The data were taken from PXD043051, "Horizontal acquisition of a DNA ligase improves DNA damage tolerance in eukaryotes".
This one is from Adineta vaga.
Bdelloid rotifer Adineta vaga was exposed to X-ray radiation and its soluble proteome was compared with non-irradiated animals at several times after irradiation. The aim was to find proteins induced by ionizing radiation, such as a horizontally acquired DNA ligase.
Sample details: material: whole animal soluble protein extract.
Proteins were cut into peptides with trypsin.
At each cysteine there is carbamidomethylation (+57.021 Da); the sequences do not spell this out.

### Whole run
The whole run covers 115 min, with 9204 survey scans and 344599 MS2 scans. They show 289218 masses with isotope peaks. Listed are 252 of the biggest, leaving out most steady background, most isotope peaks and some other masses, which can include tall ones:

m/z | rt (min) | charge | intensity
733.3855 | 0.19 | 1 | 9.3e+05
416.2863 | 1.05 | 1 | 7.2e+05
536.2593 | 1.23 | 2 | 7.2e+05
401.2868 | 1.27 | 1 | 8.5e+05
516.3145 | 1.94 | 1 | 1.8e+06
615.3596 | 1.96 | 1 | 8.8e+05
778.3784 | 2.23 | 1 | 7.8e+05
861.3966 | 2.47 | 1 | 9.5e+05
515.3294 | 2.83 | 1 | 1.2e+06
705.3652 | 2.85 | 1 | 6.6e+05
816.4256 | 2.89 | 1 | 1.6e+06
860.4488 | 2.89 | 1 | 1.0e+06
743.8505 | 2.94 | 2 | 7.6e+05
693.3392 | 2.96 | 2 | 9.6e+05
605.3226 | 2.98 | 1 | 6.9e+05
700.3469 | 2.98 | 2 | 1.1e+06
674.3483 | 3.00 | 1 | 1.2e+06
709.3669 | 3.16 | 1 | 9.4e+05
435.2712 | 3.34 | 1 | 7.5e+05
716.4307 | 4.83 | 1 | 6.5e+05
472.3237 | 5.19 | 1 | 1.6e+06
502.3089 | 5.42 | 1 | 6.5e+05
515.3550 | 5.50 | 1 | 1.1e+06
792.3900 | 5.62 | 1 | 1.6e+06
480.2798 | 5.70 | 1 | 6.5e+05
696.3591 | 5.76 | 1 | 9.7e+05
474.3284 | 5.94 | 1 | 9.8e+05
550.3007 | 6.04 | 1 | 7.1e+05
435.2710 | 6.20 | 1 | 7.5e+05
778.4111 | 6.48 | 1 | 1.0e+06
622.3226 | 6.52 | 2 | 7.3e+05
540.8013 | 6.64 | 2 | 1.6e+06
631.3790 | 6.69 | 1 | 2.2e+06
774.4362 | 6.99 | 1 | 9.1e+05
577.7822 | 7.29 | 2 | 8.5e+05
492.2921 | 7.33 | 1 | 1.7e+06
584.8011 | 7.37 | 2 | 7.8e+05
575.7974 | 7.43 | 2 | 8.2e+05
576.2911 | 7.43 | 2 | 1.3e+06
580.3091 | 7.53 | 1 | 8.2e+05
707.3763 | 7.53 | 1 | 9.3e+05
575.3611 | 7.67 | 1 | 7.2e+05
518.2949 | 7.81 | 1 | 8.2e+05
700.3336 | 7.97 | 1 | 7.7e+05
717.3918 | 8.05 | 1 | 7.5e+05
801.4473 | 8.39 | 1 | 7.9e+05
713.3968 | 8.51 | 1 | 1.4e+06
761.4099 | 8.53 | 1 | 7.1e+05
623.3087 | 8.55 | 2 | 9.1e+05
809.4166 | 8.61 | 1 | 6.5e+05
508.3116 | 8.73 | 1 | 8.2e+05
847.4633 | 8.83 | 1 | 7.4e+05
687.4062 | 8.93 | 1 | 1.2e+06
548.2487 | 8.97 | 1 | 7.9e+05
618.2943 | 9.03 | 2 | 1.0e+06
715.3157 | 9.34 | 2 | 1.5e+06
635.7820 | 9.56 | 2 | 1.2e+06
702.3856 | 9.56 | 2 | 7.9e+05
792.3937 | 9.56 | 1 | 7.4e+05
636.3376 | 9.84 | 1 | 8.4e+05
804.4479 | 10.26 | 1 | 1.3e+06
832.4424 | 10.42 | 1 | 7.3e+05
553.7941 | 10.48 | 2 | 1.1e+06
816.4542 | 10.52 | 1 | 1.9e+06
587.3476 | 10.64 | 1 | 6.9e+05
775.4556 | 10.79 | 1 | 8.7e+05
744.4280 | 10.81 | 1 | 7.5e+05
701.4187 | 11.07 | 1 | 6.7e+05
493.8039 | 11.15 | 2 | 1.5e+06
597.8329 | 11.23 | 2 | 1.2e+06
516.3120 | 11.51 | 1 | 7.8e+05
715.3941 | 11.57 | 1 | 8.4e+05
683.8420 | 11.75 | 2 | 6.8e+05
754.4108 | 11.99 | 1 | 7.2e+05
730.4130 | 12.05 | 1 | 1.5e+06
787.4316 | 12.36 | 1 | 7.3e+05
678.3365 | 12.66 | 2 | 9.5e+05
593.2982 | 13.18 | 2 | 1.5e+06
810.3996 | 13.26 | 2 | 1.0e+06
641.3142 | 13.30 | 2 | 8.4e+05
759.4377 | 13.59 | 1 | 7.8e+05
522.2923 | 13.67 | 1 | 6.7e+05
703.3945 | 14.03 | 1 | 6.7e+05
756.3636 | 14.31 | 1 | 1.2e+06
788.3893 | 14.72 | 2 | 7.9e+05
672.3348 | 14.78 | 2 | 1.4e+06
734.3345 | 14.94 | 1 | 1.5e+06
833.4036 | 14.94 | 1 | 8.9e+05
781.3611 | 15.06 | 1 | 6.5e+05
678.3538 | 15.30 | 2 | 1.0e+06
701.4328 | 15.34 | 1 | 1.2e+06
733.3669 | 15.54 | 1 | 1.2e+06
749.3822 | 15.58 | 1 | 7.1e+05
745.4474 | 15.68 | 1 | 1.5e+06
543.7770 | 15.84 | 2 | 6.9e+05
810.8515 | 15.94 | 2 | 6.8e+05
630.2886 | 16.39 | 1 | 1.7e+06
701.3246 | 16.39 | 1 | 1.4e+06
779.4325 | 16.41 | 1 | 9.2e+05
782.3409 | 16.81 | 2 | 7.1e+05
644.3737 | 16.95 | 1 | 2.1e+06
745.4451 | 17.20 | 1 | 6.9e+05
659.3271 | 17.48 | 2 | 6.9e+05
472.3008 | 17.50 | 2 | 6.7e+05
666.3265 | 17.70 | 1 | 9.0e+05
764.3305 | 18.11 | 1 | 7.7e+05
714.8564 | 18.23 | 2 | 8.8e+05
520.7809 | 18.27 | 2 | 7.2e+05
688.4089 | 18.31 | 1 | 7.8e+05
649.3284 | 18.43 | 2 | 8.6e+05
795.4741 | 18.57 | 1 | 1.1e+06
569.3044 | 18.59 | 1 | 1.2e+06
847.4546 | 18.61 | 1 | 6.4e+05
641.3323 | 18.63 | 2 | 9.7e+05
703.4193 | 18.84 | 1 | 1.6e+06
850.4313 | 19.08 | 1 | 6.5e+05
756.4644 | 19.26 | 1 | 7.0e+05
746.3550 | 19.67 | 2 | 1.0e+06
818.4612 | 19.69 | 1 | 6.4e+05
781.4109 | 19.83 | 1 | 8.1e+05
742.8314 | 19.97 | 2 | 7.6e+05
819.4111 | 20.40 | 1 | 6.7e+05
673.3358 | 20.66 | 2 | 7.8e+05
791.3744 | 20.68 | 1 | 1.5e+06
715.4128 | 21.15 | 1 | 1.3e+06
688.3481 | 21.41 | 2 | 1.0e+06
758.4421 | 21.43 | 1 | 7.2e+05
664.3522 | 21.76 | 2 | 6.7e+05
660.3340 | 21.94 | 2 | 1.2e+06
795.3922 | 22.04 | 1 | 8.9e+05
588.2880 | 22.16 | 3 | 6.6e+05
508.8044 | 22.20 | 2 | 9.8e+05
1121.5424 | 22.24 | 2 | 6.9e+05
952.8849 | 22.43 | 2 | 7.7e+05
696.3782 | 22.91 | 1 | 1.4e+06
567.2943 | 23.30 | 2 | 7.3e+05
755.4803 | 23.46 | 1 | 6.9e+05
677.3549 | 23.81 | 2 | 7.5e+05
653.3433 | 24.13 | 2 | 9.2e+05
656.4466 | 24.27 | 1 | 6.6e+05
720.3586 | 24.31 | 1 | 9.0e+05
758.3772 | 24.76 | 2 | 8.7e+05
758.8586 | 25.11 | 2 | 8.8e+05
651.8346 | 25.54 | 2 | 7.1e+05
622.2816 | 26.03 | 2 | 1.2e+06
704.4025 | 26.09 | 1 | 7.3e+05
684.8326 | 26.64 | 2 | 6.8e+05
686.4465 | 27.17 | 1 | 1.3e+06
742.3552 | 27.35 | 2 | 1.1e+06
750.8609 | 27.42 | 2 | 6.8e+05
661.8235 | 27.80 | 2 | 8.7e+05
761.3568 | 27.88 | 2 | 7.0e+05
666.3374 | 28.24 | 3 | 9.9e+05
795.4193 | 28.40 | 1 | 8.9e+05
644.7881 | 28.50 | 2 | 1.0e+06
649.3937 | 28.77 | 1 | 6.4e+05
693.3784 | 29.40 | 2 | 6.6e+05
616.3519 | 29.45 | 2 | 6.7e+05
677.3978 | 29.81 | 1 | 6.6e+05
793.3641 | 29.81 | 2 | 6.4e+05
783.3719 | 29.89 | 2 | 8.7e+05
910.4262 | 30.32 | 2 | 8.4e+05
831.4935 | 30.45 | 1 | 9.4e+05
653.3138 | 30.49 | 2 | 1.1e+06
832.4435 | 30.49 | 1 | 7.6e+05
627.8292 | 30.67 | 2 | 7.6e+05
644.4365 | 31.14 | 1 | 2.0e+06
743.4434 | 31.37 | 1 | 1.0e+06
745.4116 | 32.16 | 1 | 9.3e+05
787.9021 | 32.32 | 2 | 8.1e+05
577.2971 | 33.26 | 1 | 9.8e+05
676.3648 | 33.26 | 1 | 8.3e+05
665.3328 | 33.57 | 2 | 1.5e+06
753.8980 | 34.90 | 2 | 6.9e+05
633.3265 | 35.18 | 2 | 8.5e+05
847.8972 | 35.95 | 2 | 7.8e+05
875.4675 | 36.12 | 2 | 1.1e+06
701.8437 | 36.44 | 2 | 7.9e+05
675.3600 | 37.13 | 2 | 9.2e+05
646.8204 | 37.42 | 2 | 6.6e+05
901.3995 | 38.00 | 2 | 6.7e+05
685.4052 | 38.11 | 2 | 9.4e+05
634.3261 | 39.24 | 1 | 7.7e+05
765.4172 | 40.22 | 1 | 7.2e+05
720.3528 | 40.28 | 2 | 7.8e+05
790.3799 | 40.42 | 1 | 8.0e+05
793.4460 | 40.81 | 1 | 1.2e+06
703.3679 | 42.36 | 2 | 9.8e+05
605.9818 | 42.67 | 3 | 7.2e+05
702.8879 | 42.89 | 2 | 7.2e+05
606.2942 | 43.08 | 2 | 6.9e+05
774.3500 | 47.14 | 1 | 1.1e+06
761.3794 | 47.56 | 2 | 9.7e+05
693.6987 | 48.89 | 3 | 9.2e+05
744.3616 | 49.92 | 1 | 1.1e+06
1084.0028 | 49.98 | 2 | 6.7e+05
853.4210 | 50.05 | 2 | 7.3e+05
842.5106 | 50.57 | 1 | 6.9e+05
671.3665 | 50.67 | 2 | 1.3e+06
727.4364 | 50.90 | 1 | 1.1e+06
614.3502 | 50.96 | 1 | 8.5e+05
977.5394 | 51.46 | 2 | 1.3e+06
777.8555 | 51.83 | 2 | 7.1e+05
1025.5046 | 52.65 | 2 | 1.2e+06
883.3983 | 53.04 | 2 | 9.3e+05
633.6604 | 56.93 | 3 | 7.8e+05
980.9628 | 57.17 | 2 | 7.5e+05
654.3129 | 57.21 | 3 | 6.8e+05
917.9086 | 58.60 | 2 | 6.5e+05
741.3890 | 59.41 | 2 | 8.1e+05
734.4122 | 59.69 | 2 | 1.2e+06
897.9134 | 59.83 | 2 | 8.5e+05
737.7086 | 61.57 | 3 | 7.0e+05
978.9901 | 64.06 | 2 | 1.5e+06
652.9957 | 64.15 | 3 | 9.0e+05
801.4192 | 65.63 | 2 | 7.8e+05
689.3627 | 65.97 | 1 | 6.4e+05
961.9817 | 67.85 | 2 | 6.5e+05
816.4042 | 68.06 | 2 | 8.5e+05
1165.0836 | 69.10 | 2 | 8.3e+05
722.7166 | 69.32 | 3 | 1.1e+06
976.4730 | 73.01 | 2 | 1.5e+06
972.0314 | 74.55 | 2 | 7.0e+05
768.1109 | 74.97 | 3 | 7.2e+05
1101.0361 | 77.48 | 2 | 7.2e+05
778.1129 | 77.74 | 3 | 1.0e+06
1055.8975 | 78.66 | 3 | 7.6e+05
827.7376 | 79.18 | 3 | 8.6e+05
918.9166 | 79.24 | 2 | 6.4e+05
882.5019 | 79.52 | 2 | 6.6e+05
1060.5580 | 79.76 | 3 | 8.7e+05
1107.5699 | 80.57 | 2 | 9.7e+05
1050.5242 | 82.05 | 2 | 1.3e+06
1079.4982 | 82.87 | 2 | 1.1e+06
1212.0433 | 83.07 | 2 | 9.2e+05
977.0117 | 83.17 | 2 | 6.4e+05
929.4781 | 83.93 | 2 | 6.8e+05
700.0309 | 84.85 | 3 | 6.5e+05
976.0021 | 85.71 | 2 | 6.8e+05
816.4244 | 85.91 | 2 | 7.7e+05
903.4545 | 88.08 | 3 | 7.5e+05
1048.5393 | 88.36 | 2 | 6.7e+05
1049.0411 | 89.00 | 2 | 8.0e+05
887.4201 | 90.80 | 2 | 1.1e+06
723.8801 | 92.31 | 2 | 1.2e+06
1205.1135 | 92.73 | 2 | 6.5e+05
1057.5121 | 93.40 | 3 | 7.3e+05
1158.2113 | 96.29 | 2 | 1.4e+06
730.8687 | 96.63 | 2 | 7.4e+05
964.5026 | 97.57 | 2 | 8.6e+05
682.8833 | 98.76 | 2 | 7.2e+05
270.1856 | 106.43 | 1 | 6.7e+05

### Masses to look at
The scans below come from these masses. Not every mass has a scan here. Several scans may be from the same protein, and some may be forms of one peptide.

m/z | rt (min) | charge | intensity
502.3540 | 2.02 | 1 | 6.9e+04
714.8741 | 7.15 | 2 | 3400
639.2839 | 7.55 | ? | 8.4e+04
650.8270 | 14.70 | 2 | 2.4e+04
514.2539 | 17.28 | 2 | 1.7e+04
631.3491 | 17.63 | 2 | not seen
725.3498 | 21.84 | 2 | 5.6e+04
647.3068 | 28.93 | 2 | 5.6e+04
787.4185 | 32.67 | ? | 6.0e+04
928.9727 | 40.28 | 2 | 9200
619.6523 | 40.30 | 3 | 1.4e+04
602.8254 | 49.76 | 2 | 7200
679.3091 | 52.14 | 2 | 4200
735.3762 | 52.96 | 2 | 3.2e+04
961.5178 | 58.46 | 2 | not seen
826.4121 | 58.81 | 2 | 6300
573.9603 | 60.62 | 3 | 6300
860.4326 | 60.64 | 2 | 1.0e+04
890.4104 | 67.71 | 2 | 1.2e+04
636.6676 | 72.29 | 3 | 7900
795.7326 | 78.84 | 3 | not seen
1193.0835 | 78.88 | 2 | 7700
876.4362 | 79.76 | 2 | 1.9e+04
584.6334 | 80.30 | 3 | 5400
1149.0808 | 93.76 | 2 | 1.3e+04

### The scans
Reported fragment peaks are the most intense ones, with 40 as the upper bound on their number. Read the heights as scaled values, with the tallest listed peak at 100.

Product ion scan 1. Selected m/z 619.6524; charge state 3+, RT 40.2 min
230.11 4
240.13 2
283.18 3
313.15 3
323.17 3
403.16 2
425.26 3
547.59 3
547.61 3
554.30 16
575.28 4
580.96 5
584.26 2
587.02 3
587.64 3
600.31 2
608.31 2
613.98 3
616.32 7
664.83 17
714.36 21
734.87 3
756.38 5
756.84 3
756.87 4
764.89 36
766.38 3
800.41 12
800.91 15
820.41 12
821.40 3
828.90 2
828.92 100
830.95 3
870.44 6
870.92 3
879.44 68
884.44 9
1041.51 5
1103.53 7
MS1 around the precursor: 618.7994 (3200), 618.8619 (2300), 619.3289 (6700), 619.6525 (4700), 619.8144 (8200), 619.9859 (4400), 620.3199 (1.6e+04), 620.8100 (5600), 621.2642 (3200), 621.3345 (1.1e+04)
Call: VTGATVMRPFQDEIHR (near certain, 99%)
Protein: Hydroxysteroid dehydrogenase-like protein 2 (JYZ213_LOCUS32042, A0A815DGG3, Adineta steineri)
Identified fragments:
* 425.26 = y3
* 554.30 = y4
* 1041.51 = y8
* 664.83 = y10++
* 714.36 = y11++
* 764.89 = y12++
* 800.41 = y13++
* 828.92 = y14++
* 879.44 = y15++
* 756.38 = y12-NH3++
* 820.41 = y14-NH3++
* 870.44 = y15-H2O++
* 870.92 = y15-NH3++
* 240.13 = b3-H2O
* 613.98 = prec-NH3+++
* 230.11 = int. TGA
* 800.91 = y13++ isotope

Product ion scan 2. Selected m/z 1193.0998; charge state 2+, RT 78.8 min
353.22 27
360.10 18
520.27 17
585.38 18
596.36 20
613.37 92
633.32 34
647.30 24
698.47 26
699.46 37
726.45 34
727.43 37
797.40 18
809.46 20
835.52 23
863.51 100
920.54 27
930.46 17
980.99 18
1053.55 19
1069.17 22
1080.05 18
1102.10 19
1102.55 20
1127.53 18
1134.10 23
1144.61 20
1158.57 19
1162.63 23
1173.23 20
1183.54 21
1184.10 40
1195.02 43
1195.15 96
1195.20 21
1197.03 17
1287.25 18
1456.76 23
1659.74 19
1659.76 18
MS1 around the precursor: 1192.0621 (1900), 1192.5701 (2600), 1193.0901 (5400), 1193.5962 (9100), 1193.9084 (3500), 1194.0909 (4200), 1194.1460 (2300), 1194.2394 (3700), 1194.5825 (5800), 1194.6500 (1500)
Call: APLAFLIHGGPQNSWYNTWGR (very likely, 90%)
Protein: Peptidase S9 prolyl oligopeptidase catalytic domain-containing protein (EDS130_LOCUS23033, A0A814T9H0, Adineta ricciae)
Identified fragments:
* 633.32 = y5
* 1183.54 = y9
* 1659.74 = y14
* 353.22 = b4
* 613.37 = b6
* 726.45 = b7
* 863.51 = b8
* 920.54 = b9
* 647.30 = y10-H2O++
* 585.38 = a6
* 835.52 = a8
* 1184.10 = prec-H2O++

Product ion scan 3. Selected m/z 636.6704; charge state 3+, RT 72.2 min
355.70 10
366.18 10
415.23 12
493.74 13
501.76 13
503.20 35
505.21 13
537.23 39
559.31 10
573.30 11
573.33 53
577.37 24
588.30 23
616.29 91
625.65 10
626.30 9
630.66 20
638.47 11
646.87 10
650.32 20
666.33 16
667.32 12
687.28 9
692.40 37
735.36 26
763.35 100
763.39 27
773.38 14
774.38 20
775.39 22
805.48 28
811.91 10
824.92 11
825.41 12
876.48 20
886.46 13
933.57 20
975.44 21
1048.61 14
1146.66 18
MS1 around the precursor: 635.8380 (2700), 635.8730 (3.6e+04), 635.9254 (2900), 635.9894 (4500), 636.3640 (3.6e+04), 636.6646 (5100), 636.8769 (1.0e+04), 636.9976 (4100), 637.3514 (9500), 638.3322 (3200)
Call: no confident match

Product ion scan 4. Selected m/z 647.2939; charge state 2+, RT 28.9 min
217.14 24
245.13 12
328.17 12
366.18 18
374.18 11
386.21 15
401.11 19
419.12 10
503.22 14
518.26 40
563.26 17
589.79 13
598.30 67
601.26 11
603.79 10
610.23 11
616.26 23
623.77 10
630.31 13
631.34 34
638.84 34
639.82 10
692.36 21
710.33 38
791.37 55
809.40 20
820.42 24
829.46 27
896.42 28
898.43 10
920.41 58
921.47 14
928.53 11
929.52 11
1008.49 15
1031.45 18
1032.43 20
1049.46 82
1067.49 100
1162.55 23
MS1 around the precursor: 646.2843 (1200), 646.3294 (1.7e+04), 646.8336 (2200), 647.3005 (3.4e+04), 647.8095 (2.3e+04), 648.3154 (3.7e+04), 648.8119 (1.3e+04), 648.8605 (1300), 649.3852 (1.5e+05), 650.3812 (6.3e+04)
Call: MLEECLNKQE (near certain, 99%)
Protein: L-serine ammonia-lyase (JYZ213_LOCUS33694, A0A815FP62, Adineta steineri)
Identified fragments:
* 518.26 = y4
* 631.34 = y5
* 791.37 = y6
* 920.41 = y7
* 1049.46 = y8
* 1162.55 = y9
* 245.13 = b2
* 374.18 = b3
* 503.22 = b4
* 386.21 = y3-H2O
* 1031.45 = y8-H2O
* 1032.43 = y8-NH3
* 217.14 = a2
* 401.11 = int. EEC-H2O
* 419.12 = int. EEC

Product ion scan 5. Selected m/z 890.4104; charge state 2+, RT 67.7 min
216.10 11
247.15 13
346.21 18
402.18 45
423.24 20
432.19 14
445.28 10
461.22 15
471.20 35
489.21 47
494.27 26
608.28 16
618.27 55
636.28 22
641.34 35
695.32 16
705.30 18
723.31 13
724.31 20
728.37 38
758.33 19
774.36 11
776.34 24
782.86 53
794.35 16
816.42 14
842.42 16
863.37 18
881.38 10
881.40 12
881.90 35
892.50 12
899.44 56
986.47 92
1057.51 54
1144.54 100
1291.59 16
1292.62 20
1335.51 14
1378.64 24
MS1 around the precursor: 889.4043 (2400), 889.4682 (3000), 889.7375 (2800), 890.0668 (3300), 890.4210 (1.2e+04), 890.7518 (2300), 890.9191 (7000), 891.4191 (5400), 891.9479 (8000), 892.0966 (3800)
Call: SQWSFSASGNSFAFTR (near certain, 99%)
Protein: Peptidase S9 prolyl oligopeptidase catalytic domain-containing protein (EDS130_LOCUS23033, A0A814T9H0, Adineta ricciae)
Identified fragments:
* 423.24 = y3
* 494.27 = y4
* 641.34 = y5
* 728.37 = y6
* 842.42 = y7
* 899.44 = y8
* 986.47 = y9
* 1057.51 = y10
* 1144.54 = y11
* 1291.59 = y12
* 1378.64 = y13
* 782.86 = y14++
* 216.10 = b2
* 402.18 = b3
* 489.21 = b4
* 636.28 = b5
* 723.31 = b6
* 794.35 = b7
* 881.38 = b8
* 774.36 = y14-NH3++
* 471.20 = b4-H2O
* 618.27 = b5-H2O
* 705.30 = b6-H2O
* 776.34 = b7-H2O
* 863.37 = b8-H2O
* 461.22 = a4
* 608.28 = a5
* 695.32 = a6
* 881.40 = prec-H2O++
* 881.90 = prec-NH3++

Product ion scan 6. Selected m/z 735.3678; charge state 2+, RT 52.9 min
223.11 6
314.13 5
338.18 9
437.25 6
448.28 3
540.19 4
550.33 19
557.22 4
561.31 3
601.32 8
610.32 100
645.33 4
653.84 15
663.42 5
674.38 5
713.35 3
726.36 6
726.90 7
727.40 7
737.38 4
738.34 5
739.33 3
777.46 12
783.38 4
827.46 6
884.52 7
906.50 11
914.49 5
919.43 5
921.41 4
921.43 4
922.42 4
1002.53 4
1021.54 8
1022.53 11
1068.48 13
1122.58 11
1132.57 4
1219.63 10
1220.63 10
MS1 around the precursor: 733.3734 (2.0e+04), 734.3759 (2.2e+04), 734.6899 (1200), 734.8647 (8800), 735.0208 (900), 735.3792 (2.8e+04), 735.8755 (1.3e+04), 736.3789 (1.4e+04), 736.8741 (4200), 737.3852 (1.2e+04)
Call: unidentified

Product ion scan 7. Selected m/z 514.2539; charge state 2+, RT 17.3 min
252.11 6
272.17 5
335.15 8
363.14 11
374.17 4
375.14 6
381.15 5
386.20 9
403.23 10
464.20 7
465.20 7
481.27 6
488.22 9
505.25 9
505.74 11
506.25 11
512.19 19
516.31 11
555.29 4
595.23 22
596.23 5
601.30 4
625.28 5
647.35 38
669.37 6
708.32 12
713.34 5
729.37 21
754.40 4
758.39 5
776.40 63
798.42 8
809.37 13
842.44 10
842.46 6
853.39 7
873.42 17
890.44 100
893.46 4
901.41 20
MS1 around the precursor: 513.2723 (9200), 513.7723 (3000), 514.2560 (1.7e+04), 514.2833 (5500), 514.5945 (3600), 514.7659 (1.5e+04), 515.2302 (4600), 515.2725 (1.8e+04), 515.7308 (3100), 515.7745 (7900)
Call: no confident match

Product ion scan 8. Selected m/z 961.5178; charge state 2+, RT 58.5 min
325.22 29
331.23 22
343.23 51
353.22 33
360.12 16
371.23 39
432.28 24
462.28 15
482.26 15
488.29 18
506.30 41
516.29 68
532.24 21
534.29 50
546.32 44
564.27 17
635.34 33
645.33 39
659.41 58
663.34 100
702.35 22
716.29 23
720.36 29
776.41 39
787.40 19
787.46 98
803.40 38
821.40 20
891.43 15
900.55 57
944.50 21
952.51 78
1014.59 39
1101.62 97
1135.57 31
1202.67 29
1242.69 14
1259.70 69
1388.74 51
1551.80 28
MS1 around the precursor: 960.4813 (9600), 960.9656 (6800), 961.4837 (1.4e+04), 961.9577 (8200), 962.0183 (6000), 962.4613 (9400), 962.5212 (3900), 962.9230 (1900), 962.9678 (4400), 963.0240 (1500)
Call: VGTIYEGTSNIQLNTIAK (near certain, 99%)
Protein: Short/branched chain specific acyl-CoA dehydrogenase, mitochondrial (XAT740_LOCUS26098, A0A814ZSW0, Adineta ricciae)
Identified fragments:
* 331.23 = y3
* 432.28 = y4
* 546.32 = y5
* 659.41 = y6
* 787.46 = y7
* 900.55 = y8
* 1014.59 = y9
* 1101.62 = y10
* 1202.67 = y11
* 1259.70 = y12
* 1388.74 = y13
* 1551.80 = y14
* 776.41 = y14++
* 371.23 = b4
* 534.29 = b5
* 663.34 = b6
* 720.36 = b7
* 821.40 = b8
* 1135.57 = b11
* 353.22 = b4-H2O
* 516.29 = b5-H2O
* 645.33 = b6-H2O
* 702.35 = b7-H2O
* 803.40 = b8-H2O
* 343.23 = a4
* 506.30 = a5
* 635.34 = a6
* 952.51 = prec-H2O++

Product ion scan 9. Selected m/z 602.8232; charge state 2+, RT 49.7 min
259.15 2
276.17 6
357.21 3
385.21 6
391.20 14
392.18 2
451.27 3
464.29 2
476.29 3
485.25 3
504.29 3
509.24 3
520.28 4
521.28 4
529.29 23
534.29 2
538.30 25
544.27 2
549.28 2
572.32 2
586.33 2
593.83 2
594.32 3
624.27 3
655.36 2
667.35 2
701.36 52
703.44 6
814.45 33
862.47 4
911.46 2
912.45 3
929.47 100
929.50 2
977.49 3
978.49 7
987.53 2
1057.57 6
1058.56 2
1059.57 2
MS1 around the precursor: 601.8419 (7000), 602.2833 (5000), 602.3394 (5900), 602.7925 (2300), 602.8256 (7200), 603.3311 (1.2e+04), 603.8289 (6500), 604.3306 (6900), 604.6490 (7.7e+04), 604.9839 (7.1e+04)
Call: FKDLYSYLR (near certain, 99%)
Protein: Hydroxysteroid dehydrogenase-like protein 2 (JYZ213_LOCUS32042, A0A815DGG3, Adineta steineri)
Identified fragments:
* 451.27 = y3
* 538.30 = y4
* 701.36 = y5
* 814.45 = y6
* 929.47 = y7
* 1057.57 = y8
* 529.29 = y8++
* 276.17 = b2
* 391.20 = b3
* 504.29 = b4
* 667.35 = b5
* 520.28 = y4-H2O
* 521.28 = y4-NH3
* 911.46 = y7-H2O
* 912.45 = y7-NH3
* 259.15 = b2-NH3
* 476.29 = a4
* 593.83 = prec-H2O++
* 594.32 = prec-NH3++
* 357.21 = int. KDL
* 392.18 = int. DLY

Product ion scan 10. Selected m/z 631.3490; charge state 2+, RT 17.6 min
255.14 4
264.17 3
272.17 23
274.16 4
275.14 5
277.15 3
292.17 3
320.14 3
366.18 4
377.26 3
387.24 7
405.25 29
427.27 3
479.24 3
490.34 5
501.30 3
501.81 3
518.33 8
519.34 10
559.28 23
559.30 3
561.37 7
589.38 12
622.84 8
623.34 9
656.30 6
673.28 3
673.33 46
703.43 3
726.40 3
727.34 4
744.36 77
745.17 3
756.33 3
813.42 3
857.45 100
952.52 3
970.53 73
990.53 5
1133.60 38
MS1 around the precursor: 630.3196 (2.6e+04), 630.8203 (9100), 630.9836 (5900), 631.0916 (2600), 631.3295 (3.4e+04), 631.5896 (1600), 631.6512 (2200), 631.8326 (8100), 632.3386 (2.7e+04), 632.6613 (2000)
Call: KYILANGTEPR (near certain, 99%)
Protein: 15-oxoprostaglandin 13-reductase (JYZ213_LOCUS42572, A0A819IHL6, Adineta steineri)
Identified fragments:
* 272.17 = y2
* 559.28 = y5
* 673.33 = y6
* 744.36 = y7
* 857.45 = y8
* 970.53 = y9
* 1133.60 = y10
* 292.17 = b2
* 405.25 = b3
* 518.33 = b4
* 589.38 = b5
* 703.43 = b6
* 990.53 = b9
* 255.14 = y2-NH3
* 656.30 = y6-NH3
* 727.34 = y7-NH3
* 952.52 = y9-H2O
* 274.16 = b2-H2O
* 275.14 = b2-NH3
* 387.24 = b3-H2O
* 501.30 = b4-NH3
* 264.17 = a2
* 377.26 = a3
* 490.34 = a4
* 561.37 = a5
* 622.84 = prec-NH3++
* 277.15 = int. YI
* 623.34 = prec-NH3++ isotope

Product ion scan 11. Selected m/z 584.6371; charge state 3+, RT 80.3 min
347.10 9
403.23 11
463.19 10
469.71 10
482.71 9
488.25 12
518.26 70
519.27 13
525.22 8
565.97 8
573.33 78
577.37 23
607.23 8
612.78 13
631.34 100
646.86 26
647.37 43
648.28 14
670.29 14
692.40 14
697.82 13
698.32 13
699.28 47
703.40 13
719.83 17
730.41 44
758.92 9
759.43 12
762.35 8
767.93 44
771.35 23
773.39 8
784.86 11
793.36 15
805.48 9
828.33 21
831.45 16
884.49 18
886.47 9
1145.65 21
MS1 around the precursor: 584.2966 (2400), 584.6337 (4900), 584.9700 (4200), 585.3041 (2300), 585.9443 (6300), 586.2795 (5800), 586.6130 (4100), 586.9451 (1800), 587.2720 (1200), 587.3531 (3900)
Call: unknown

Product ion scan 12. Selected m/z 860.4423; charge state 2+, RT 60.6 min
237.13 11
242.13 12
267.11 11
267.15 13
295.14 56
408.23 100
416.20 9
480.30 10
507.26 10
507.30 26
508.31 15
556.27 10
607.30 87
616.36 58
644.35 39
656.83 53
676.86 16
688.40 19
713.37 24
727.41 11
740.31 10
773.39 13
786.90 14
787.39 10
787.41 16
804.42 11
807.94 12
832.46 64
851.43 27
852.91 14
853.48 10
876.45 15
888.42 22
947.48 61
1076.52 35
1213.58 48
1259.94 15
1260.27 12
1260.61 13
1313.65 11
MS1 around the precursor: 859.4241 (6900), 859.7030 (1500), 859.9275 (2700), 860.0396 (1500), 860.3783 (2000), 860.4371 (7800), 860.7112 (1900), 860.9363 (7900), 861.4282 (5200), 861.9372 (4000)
Call: FFIVHEDGSGTELLR (near certain, 99%)
Protein: Hydroxysteroid dehydrogenase-like protein 2 (JYZ213_LOCUS32042, A0A815DGG3, Adineta steineri)
Identified fragments:
* 688.40 = y6
* 832.46 = y8
* 947.48 = y9
* 1076.52 = y10
* 1213.58 = y11
* 607.30 = y11++
* 656.83 = y12++
* 713.37 = y13++
* 786.90 = y14++
* 295.14 = b2
* 408.23 = b3
* 507.30 = b4
* 644.35 = b5
* 773.39 = b6
* 888.42 = b7
* 267.15 = a2
* 616.36 = a5
* 851.43 = prec-H2O++
* 237.13 = int. VH
* 267.11 = int. HE
* 787.41 = y14++ isotope

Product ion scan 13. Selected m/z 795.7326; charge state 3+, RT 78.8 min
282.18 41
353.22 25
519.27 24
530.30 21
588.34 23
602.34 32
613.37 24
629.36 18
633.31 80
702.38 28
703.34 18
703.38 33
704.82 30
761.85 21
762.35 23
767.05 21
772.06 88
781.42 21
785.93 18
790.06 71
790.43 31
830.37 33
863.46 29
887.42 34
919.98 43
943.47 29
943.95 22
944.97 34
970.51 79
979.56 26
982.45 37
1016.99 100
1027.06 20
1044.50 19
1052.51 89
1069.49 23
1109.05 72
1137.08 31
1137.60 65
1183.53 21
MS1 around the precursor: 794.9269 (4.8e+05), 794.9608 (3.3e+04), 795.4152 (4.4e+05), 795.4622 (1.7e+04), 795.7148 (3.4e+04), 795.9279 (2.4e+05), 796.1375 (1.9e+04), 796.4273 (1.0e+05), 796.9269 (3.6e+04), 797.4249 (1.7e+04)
Same neutral mass as scan 2, at another charge and at about the same time. The peaks in common include scan 2's b4, b6, y5 and y9.
Call: APLAFLIHGGPQNSWYNTWGR (near certain, 99%)
Protein: Peptidase S9 prolyl oligopeptidase catalytic domain-containing protein (EDS130_LOCUS23033, A0A814T9H0, Adineta ricciae)
Identified fragments:
* 519.27 = y4
* 633.31 = y5
* 982.45 = y7
* 1069.49 = y8
* 1183.53 = y9
* 704.82 = y11++
* 761.85 = y13++
* 830.37 = y14++
* 943.47 = y16++
* 1016.99 = y17++
* 1052.51 = y18++
* 1109.05 = y19++
* 772.06 = y20+++
* 282.18 = b3
* 353.22 = b4
* 613.37 = b6
* 702.38 = b14++
* 790.06 = prec-NH3+++
* 762.35 = y13++ isotope

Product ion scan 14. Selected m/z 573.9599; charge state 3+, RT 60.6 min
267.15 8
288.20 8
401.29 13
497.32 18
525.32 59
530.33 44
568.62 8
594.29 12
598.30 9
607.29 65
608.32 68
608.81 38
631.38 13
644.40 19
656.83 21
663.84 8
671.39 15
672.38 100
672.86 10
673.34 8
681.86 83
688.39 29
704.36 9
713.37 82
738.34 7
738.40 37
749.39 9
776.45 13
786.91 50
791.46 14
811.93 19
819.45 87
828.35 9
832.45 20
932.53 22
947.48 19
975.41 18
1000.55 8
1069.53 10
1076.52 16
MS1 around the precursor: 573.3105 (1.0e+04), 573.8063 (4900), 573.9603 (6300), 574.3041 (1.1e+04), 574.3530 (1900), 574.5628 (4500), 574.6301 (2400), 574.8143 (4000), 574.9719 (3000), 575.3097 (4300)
The same neutral mass as scan 12, at another charge and at about the same time. Shared peaks include that scan's y6, y8, y9, y10, y11++, y12++, y13++ and y14++.
Call: FFIVHEDGSGTELLR (near certain, 99%)
Protein: Hydroxysteroid dehydrogenase-like protein 2 (JYZ213_LOCUS32042, A0A815DGG3, Adineta steineri)
Identified fragments:
* 288.20 = y2
* 401.29 = y3
* 530.33 = y4
* 631.38 = y5
* 688.39 = y6
* 832.45 = y8
* 947.48 = y9
* 1076.52 = y10
* 607.29 = y11++
* 656.83 = y12++
* 713.37 = y13++
* 786.91 = y14++
* 598.30 = y11-H2O++
* 704.36 = y13-H2O++
* 267.15 = a2
Likely interfering peptide: RPLSAFFLFSQDERPDIKK (4+, m/z 574.31): b5 525.32, b6 672.38, b7 819.45, b8 932.53, y8 1000.55

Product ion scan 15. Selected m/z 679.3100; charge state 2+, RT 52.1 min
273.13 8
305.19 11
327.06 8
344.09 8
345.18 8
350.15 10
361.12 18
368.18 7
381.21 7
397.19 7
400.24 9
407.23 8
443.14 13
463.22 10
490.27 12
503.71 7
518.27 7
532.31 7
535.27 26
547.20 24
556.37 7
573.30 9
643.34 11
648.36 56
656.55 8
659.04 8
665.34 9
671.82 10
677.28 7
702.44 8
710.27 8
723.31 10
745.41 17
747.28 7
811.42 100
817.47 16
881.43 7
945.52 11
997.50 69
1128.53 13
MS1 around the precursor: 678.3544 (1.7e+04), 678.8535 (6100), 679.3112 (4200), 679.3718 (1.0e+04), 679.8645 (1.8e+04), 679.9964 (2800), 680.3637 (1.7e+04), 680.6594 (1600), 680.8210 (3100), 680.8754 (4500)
Call: NDMWYLETSAK (near certain, 99%)
Protein: Ras-related protein Rab-30 (XAT740_LOCUS24979, A0A814Y729, Adineta ricciae)
Identified fragments:
* 535.27 = y5
* 648.36 = y6
* 811.42 = y7
* 997.50 = y8
* 1128.53 = y9
* 361.12 = b3
* 547.20 = b4
* 710.27 = b5
* 344.09 = b3-NH3
* 350.15 = int. WY

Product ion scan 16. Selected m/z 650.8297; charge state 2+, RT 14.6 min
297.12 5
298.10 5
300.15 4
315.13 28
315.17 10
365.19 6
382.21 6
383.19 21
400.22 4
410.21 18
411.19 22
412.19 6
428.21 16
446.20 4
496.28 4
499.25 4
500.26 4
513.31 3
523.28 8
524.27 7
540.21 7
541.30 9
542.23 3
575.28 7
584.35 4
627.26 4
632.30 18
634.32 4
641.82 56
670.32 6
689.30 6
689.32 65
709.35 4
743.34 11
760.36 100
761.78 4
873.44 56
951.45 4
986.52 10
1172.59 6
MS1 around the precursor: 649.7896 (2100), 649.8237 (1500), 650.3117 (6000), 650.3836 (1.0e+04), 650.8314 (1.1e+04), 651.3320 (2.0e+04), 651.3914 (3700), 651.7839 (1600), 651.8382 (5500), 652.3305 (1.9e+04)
Call: QGEILAGGNEQGK (near certain, 99%)
Protein: Uncharacterized protein (XAT740_LOCUS26723, A0A815AMK3, Adineta ricciae)
Identified fragments:
* 575.28 = y5
* 632.30 = y6
* 689.32 = y7
* 760.36 = y8
* 873.44 = y9
* 986.52 = y10
* 1172.59 = y12
* 315.13 = b3
* 428.21 = b4
* 541.30 = b5
* 315.17 = y3-NH3
* 743.34 = y8-NH3
* 297.12 = b3-H2O
* 298.10 = b3-NH3
* 410.21 = b4-H2O
* 411.19 = b4-NH3
* 524.27 = b5-NH3
* 709.35 = b8-NH3
* 951.45 = b10-H2O
* 400.22 = a4
* 641.82 = prec-H2O++
* 300.15 = int. GEI

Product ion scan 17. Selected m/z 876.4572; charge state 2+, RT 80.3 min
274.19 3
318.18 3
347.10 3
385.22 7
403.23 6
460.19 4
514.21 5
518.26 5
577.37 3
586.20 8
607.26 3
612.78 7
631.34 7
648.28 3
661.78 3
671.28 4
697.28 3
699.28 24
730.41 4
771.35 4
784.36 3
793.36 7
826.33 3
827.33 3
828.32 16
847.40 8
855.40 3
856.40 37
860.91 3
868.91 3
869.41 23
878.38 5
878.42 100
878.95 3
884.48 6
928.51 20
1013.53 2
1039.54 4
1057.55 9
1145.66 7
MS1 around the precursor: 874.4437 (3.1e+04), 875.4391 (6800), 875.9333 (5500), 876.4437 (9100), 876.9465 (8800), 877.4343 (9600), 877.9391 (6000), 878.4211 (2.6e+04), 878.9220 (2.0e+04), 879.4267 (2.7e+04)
Call: no confident match

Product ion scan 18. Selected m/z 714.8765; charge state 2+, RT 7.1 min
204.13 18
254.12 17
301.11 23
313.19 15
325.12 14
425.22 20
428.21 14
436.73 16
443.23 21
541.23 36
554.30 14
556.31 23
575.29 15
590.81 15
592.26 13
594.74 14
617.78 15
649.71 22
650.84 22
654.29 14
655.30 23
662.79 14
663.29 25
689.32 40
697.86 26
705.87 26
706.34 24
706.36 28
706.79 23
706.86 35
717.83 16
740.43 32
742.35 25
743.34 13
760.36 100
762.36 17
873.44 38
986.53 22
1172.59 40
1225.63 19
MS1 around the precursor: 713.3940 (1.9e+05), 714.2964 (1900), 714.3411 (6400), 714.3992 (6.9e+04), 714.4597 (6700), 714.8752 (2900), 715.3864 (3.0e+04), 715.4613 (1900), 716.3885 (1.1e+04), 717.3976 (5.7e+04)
Relative to scan 16, this peptide measures about 128.09 Da heavier. Recurring here: that scan's y5, y7, y8, y9, y10 and y12. Shifted by that mass: that scan's b3 to 443.23 (b4 here), b4 to 556.31 (b5 here).
Call: KQGEILAGGNEQGK (near certain, 99%)
Protein: Uncharacterized protein (XAT740_LOCUS26723, A0A815AMK3, Adineta ricciae)
Identified fragments:
* 204.13 = y2
* 575.29 = y5
* 689.32 = y7
* 760.36 = y8
* 873.44 = y9
* 986.53 = y10
* 1172.59 = y12
* 650.84 = y13++
* 443.23 = b4
* 556.31 = b5
* 740.43 = b7
* 1225.63 = b12
* 742.35 = y8-H2O
* 743.34 = y8-NH3
* 428.21 = y9-H2O++
* 425.22 = b4-H2O
* 705.87 = prec-H2O++
* 706.36 = prec-NH3++
* 301.11 = int. GNE
* 706.86 = prec-NH3++ isotope

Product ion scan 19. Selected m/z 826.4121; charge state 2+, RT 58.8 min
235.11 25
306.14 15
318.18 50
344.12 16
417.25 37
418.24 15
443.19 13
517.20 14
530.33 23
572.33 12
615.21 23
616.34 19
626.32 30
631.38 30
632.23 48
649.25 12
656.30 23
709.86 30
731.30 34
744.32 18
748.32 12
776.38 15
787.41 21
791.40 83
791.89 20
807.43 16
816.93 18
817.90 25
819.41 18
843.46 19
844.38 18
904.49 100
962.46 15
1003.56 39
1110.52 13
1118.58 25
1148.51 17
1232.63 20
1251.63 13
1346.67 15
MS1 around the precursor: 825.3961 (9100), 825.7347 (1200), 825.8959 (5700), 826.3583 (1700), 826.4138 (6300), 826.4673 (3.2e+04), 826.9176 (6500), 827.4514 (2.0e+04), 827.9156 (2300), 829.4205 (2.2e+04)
Call: AYANNDVLCTLVGNK (near certain, 99%)
Protein: Ras-related protein Rab-30 (XAT740_LOCUS24979, A0A814Y729, Adineta ricciae)
Identified fragments:
* 318.18 = y3
* 417.25 = y4
* 530.33 = y5
* 631.38 = y6
* 791.40 = y7
* 904.49 = y8
* 1003.56 = y9
* 1118.58 = y10
* 1232.63 = y11
* 1346.67 = y12
* 235.11 = b2
* 306.14 = b3
* 649.25 = b6
* 748.32 = b7
* 517.20 = b5-NH3
* 632.23 = b6-NH3
* 731.30 = b7-NH3
* 844.38 = b8-NH3
* 817.90 = prec-NH3++
* 344.12 = int. NND

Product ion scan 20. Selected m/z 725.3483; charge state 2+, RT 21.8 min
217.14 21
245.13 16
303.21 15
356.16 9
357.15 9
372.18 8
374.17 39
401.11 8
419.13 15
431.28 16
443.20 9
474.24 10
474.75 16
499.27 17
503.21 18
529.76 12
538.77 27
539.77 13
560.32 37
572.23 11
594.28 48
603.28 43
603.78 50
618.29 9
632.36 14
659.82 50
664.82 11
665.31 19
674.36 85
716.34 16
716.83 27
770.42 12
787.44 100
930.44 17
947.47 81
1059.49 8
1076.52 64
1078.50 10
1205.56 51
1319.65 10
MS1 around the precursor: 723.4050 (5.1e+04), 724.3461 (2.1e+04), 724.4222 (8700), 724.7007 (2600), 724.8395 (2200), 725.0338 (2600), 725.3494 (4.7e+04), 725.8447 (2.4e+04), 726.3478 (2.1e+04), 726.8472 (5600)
Compared with scan 4, this peptide measures about 156.11 Da heavier. Recurring here: scan 4's b2, b3 and b4. Moved by the same mass: scan 4's y4 to 674.36 (y5 here), y5 to 787.44 (y6 here), y6 to 947.47 (y7 here), y7 to 1076.52 (y8 here), y8 to 1205.56 (y9 here).
Call: MLEECLNKQER (near certain, 99%)
Protein: L-serine ammonia-lyase (JYZ213_LOCUS33694, A0A815FP62, Adineta steineri)
Identified fragments:
* 560.32 = y4
* 674.36 = y5
* 787.44 = y6
* 947.47 = y7
* 474.24 = y7++
* 1076.52 = y8
* 1205.56 = y9
* 603.28 = y9++
* 659.82 = y10++
* 245.13 = b2
* 374.17 = b3
* 503.21 = b4
* 770.42 = y6-NH3
* 930.44 = y7-NH3
* 1059.49 = y8-NH3
* 529.76 = y8-H2O++
* 594.28 = y9-H2O++
* 356.16 = b3-H2O
* 217.14 = a2
* 716.34 = prec-H2O++
* 716.83 = prec-NH3++
* 372.18 = int. LEE

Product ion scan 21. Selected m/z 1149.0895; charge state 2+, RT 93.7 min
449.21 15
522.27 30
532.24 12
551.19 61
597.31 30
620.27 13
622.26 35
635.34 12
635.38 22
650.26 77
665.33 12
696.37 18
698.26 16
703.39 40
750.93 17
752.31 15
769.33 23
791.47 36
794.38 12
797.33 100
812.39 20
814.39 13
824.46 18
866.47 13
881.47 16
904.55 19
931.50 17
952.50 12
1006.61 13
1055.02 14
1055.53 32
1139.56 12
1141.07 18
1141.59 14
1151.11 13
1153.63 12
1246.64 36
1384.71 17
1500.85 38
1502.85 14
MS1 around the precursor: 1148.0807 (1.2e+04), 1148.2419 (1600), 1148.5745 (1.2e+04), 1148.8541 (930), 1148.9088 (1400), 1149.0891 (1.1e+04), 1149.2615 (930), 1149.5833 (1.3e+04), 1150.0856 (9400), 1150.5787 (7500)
Call: FCQDVFPAGQAATIGVDFLIK (very likely, 90%)
Protein: Ras-related protein Rab-30 (XAT740_LOCUS24979, A0A814Y729, Adineta ricciae)
Identified fragments:
* 635.38 = y5
* 791.47 = y7
* 904.55 = y8
* 1500.85 = y15
* 750.93 = y15++
* 824.46 = y16++
* 931.50 = y18++
* 551.19 = b4
* 650.26 = b5
* 797.33 = b6
* 622.26 = a5

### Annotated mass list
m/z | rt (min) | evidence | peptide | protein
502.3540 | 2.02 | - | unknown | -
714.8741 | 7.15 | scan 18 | KQGEILAGGNEQGK | Uncharacterized protein (A0A815AMK3)
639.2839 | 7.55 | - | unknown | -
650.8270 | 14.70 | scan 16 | QGEILAGGNEQGK | Uncharacterized protein (A0A815AMK3)
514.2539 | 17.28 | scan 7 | unknown | -
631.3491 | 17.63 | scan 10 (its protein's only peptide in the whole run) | KYILANGTEPR | 15-oxoprostaglandin 13-reductase (A0A819IHL6) (rests on one peptide)
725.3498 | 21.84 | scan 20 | MLEECLNKQER | L-serine ammonia-lyase (A0A815FP62)
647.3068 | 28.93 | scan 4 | MLEECLNKQE | L-serine ammonia-lyase (A0A815FP62)
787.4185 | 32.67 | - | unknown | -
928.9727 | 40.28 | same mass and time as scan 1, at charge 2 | VTGATVMRPFQDEIHR | Hydroxysteroid dehydrogenase-like protein 2 (A0A815DGG3)
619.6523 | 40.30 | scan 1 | VTGATVMRPFQDEIHR | Hydroxysteroid dehydrogenase-like protein 2 (A0A815DGG3)
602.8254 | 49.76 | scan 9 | FKDLYSYLR | Hydroxysteroid dehydrogenase-like protein 2 (A0A815DGG3)
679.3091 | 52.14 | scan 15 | NDMWYLETSAK | Ras-related protein Rab-30 (A0A814Y729)
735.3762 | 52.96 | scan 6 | unknown | -
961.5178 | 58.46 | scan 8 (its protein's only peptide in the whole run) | VGTIYEGTSNIQLNTIAK | Short/branched chain specific acyl-CoA dehydrogenase, mitochondrial (A0A814ZSW0) (rests on one peptide)
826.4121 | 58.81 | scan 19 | AYANNDVLCTLVGNK | Ras-related protein Rab-30 (A0A814Y729)
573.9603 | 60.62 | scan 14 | FFIVHEDGSGTELLR | Hydroxysteroid dehydrogenase-like protein 2 (A0A815DGG3)
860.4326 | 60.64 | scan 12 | FFIVHEDGSGTELLR | Hydroxysteroid dehydrogenase-like protein 2 (A0A815DGG3)
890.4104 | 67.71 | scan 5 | SQWSFSASGNSFAFTR | Peptidase S9 prolyl oligopeptidase catalytic domain-containing protein (A0A814T9H0)
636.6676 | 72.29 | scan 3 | unknown | -
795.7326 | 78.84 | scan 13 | APLAFLIHGGPQNSWYNTWGR | Peptidase S9 prolyl oligopeptidase catalytic domain-containing protein (A0A814T9H0)
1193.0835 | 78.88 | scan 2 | APLAFLIHGGPQNSWYNTWGR | Peptidase S9 prolyl oligopeptidase catalytic domain-containing protein (A0A814T9H0)
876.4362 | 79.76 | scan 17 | unknown | -
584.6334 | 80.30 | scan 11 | unknown | -
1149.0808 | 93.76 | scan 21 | FCQDVFPAGQAATIGVDFLIK | Ras-related protein Rab-30 (A0A814Y729)

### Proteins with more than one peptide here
- Scans 1, 9, 12 and 14: 3 peptides of Hydroxysteroid dehydrogenase-like protein 2 (JYZ213_LOCUS32042, A0A815DGG3, Adineta steineri). These scans cover residues 409-432 and 453-468 of its 993 residues.
- Scans 2, 5 and 13: 2 peptides of Peptidase S9 prolyl oligopeptidase catalytic domain-containing protein (EDS130_LOCUS23033, A0A814T9H0, Adineta ricciae). These scans cover residues 320-335 and 552-572 of its 856 residues.
- Scans 4 and 20: 2 peptides of L-serine ammonia-lyase (JYZ213_LOCUS33694, A0A815FP62, Adineta steineri). These scans cover residues 214-224 of its 328 residues.
- Scans 15, 19 and 21: 3 peptides of Ras-related protein Rab-30 (XAT740_LOCUS24979, A0A814Y729, Adineta ricciae). These scans cover residues 29-49, 109-123 and 143-153 of its 203 residues.
- Scans 16 and 18: 2 peptides of Uncharacterized protein (XAT740_LOCUS26723, A0A815AMK3, Adineta ricciae). These scans cover residues 472-485 of its 715 residues.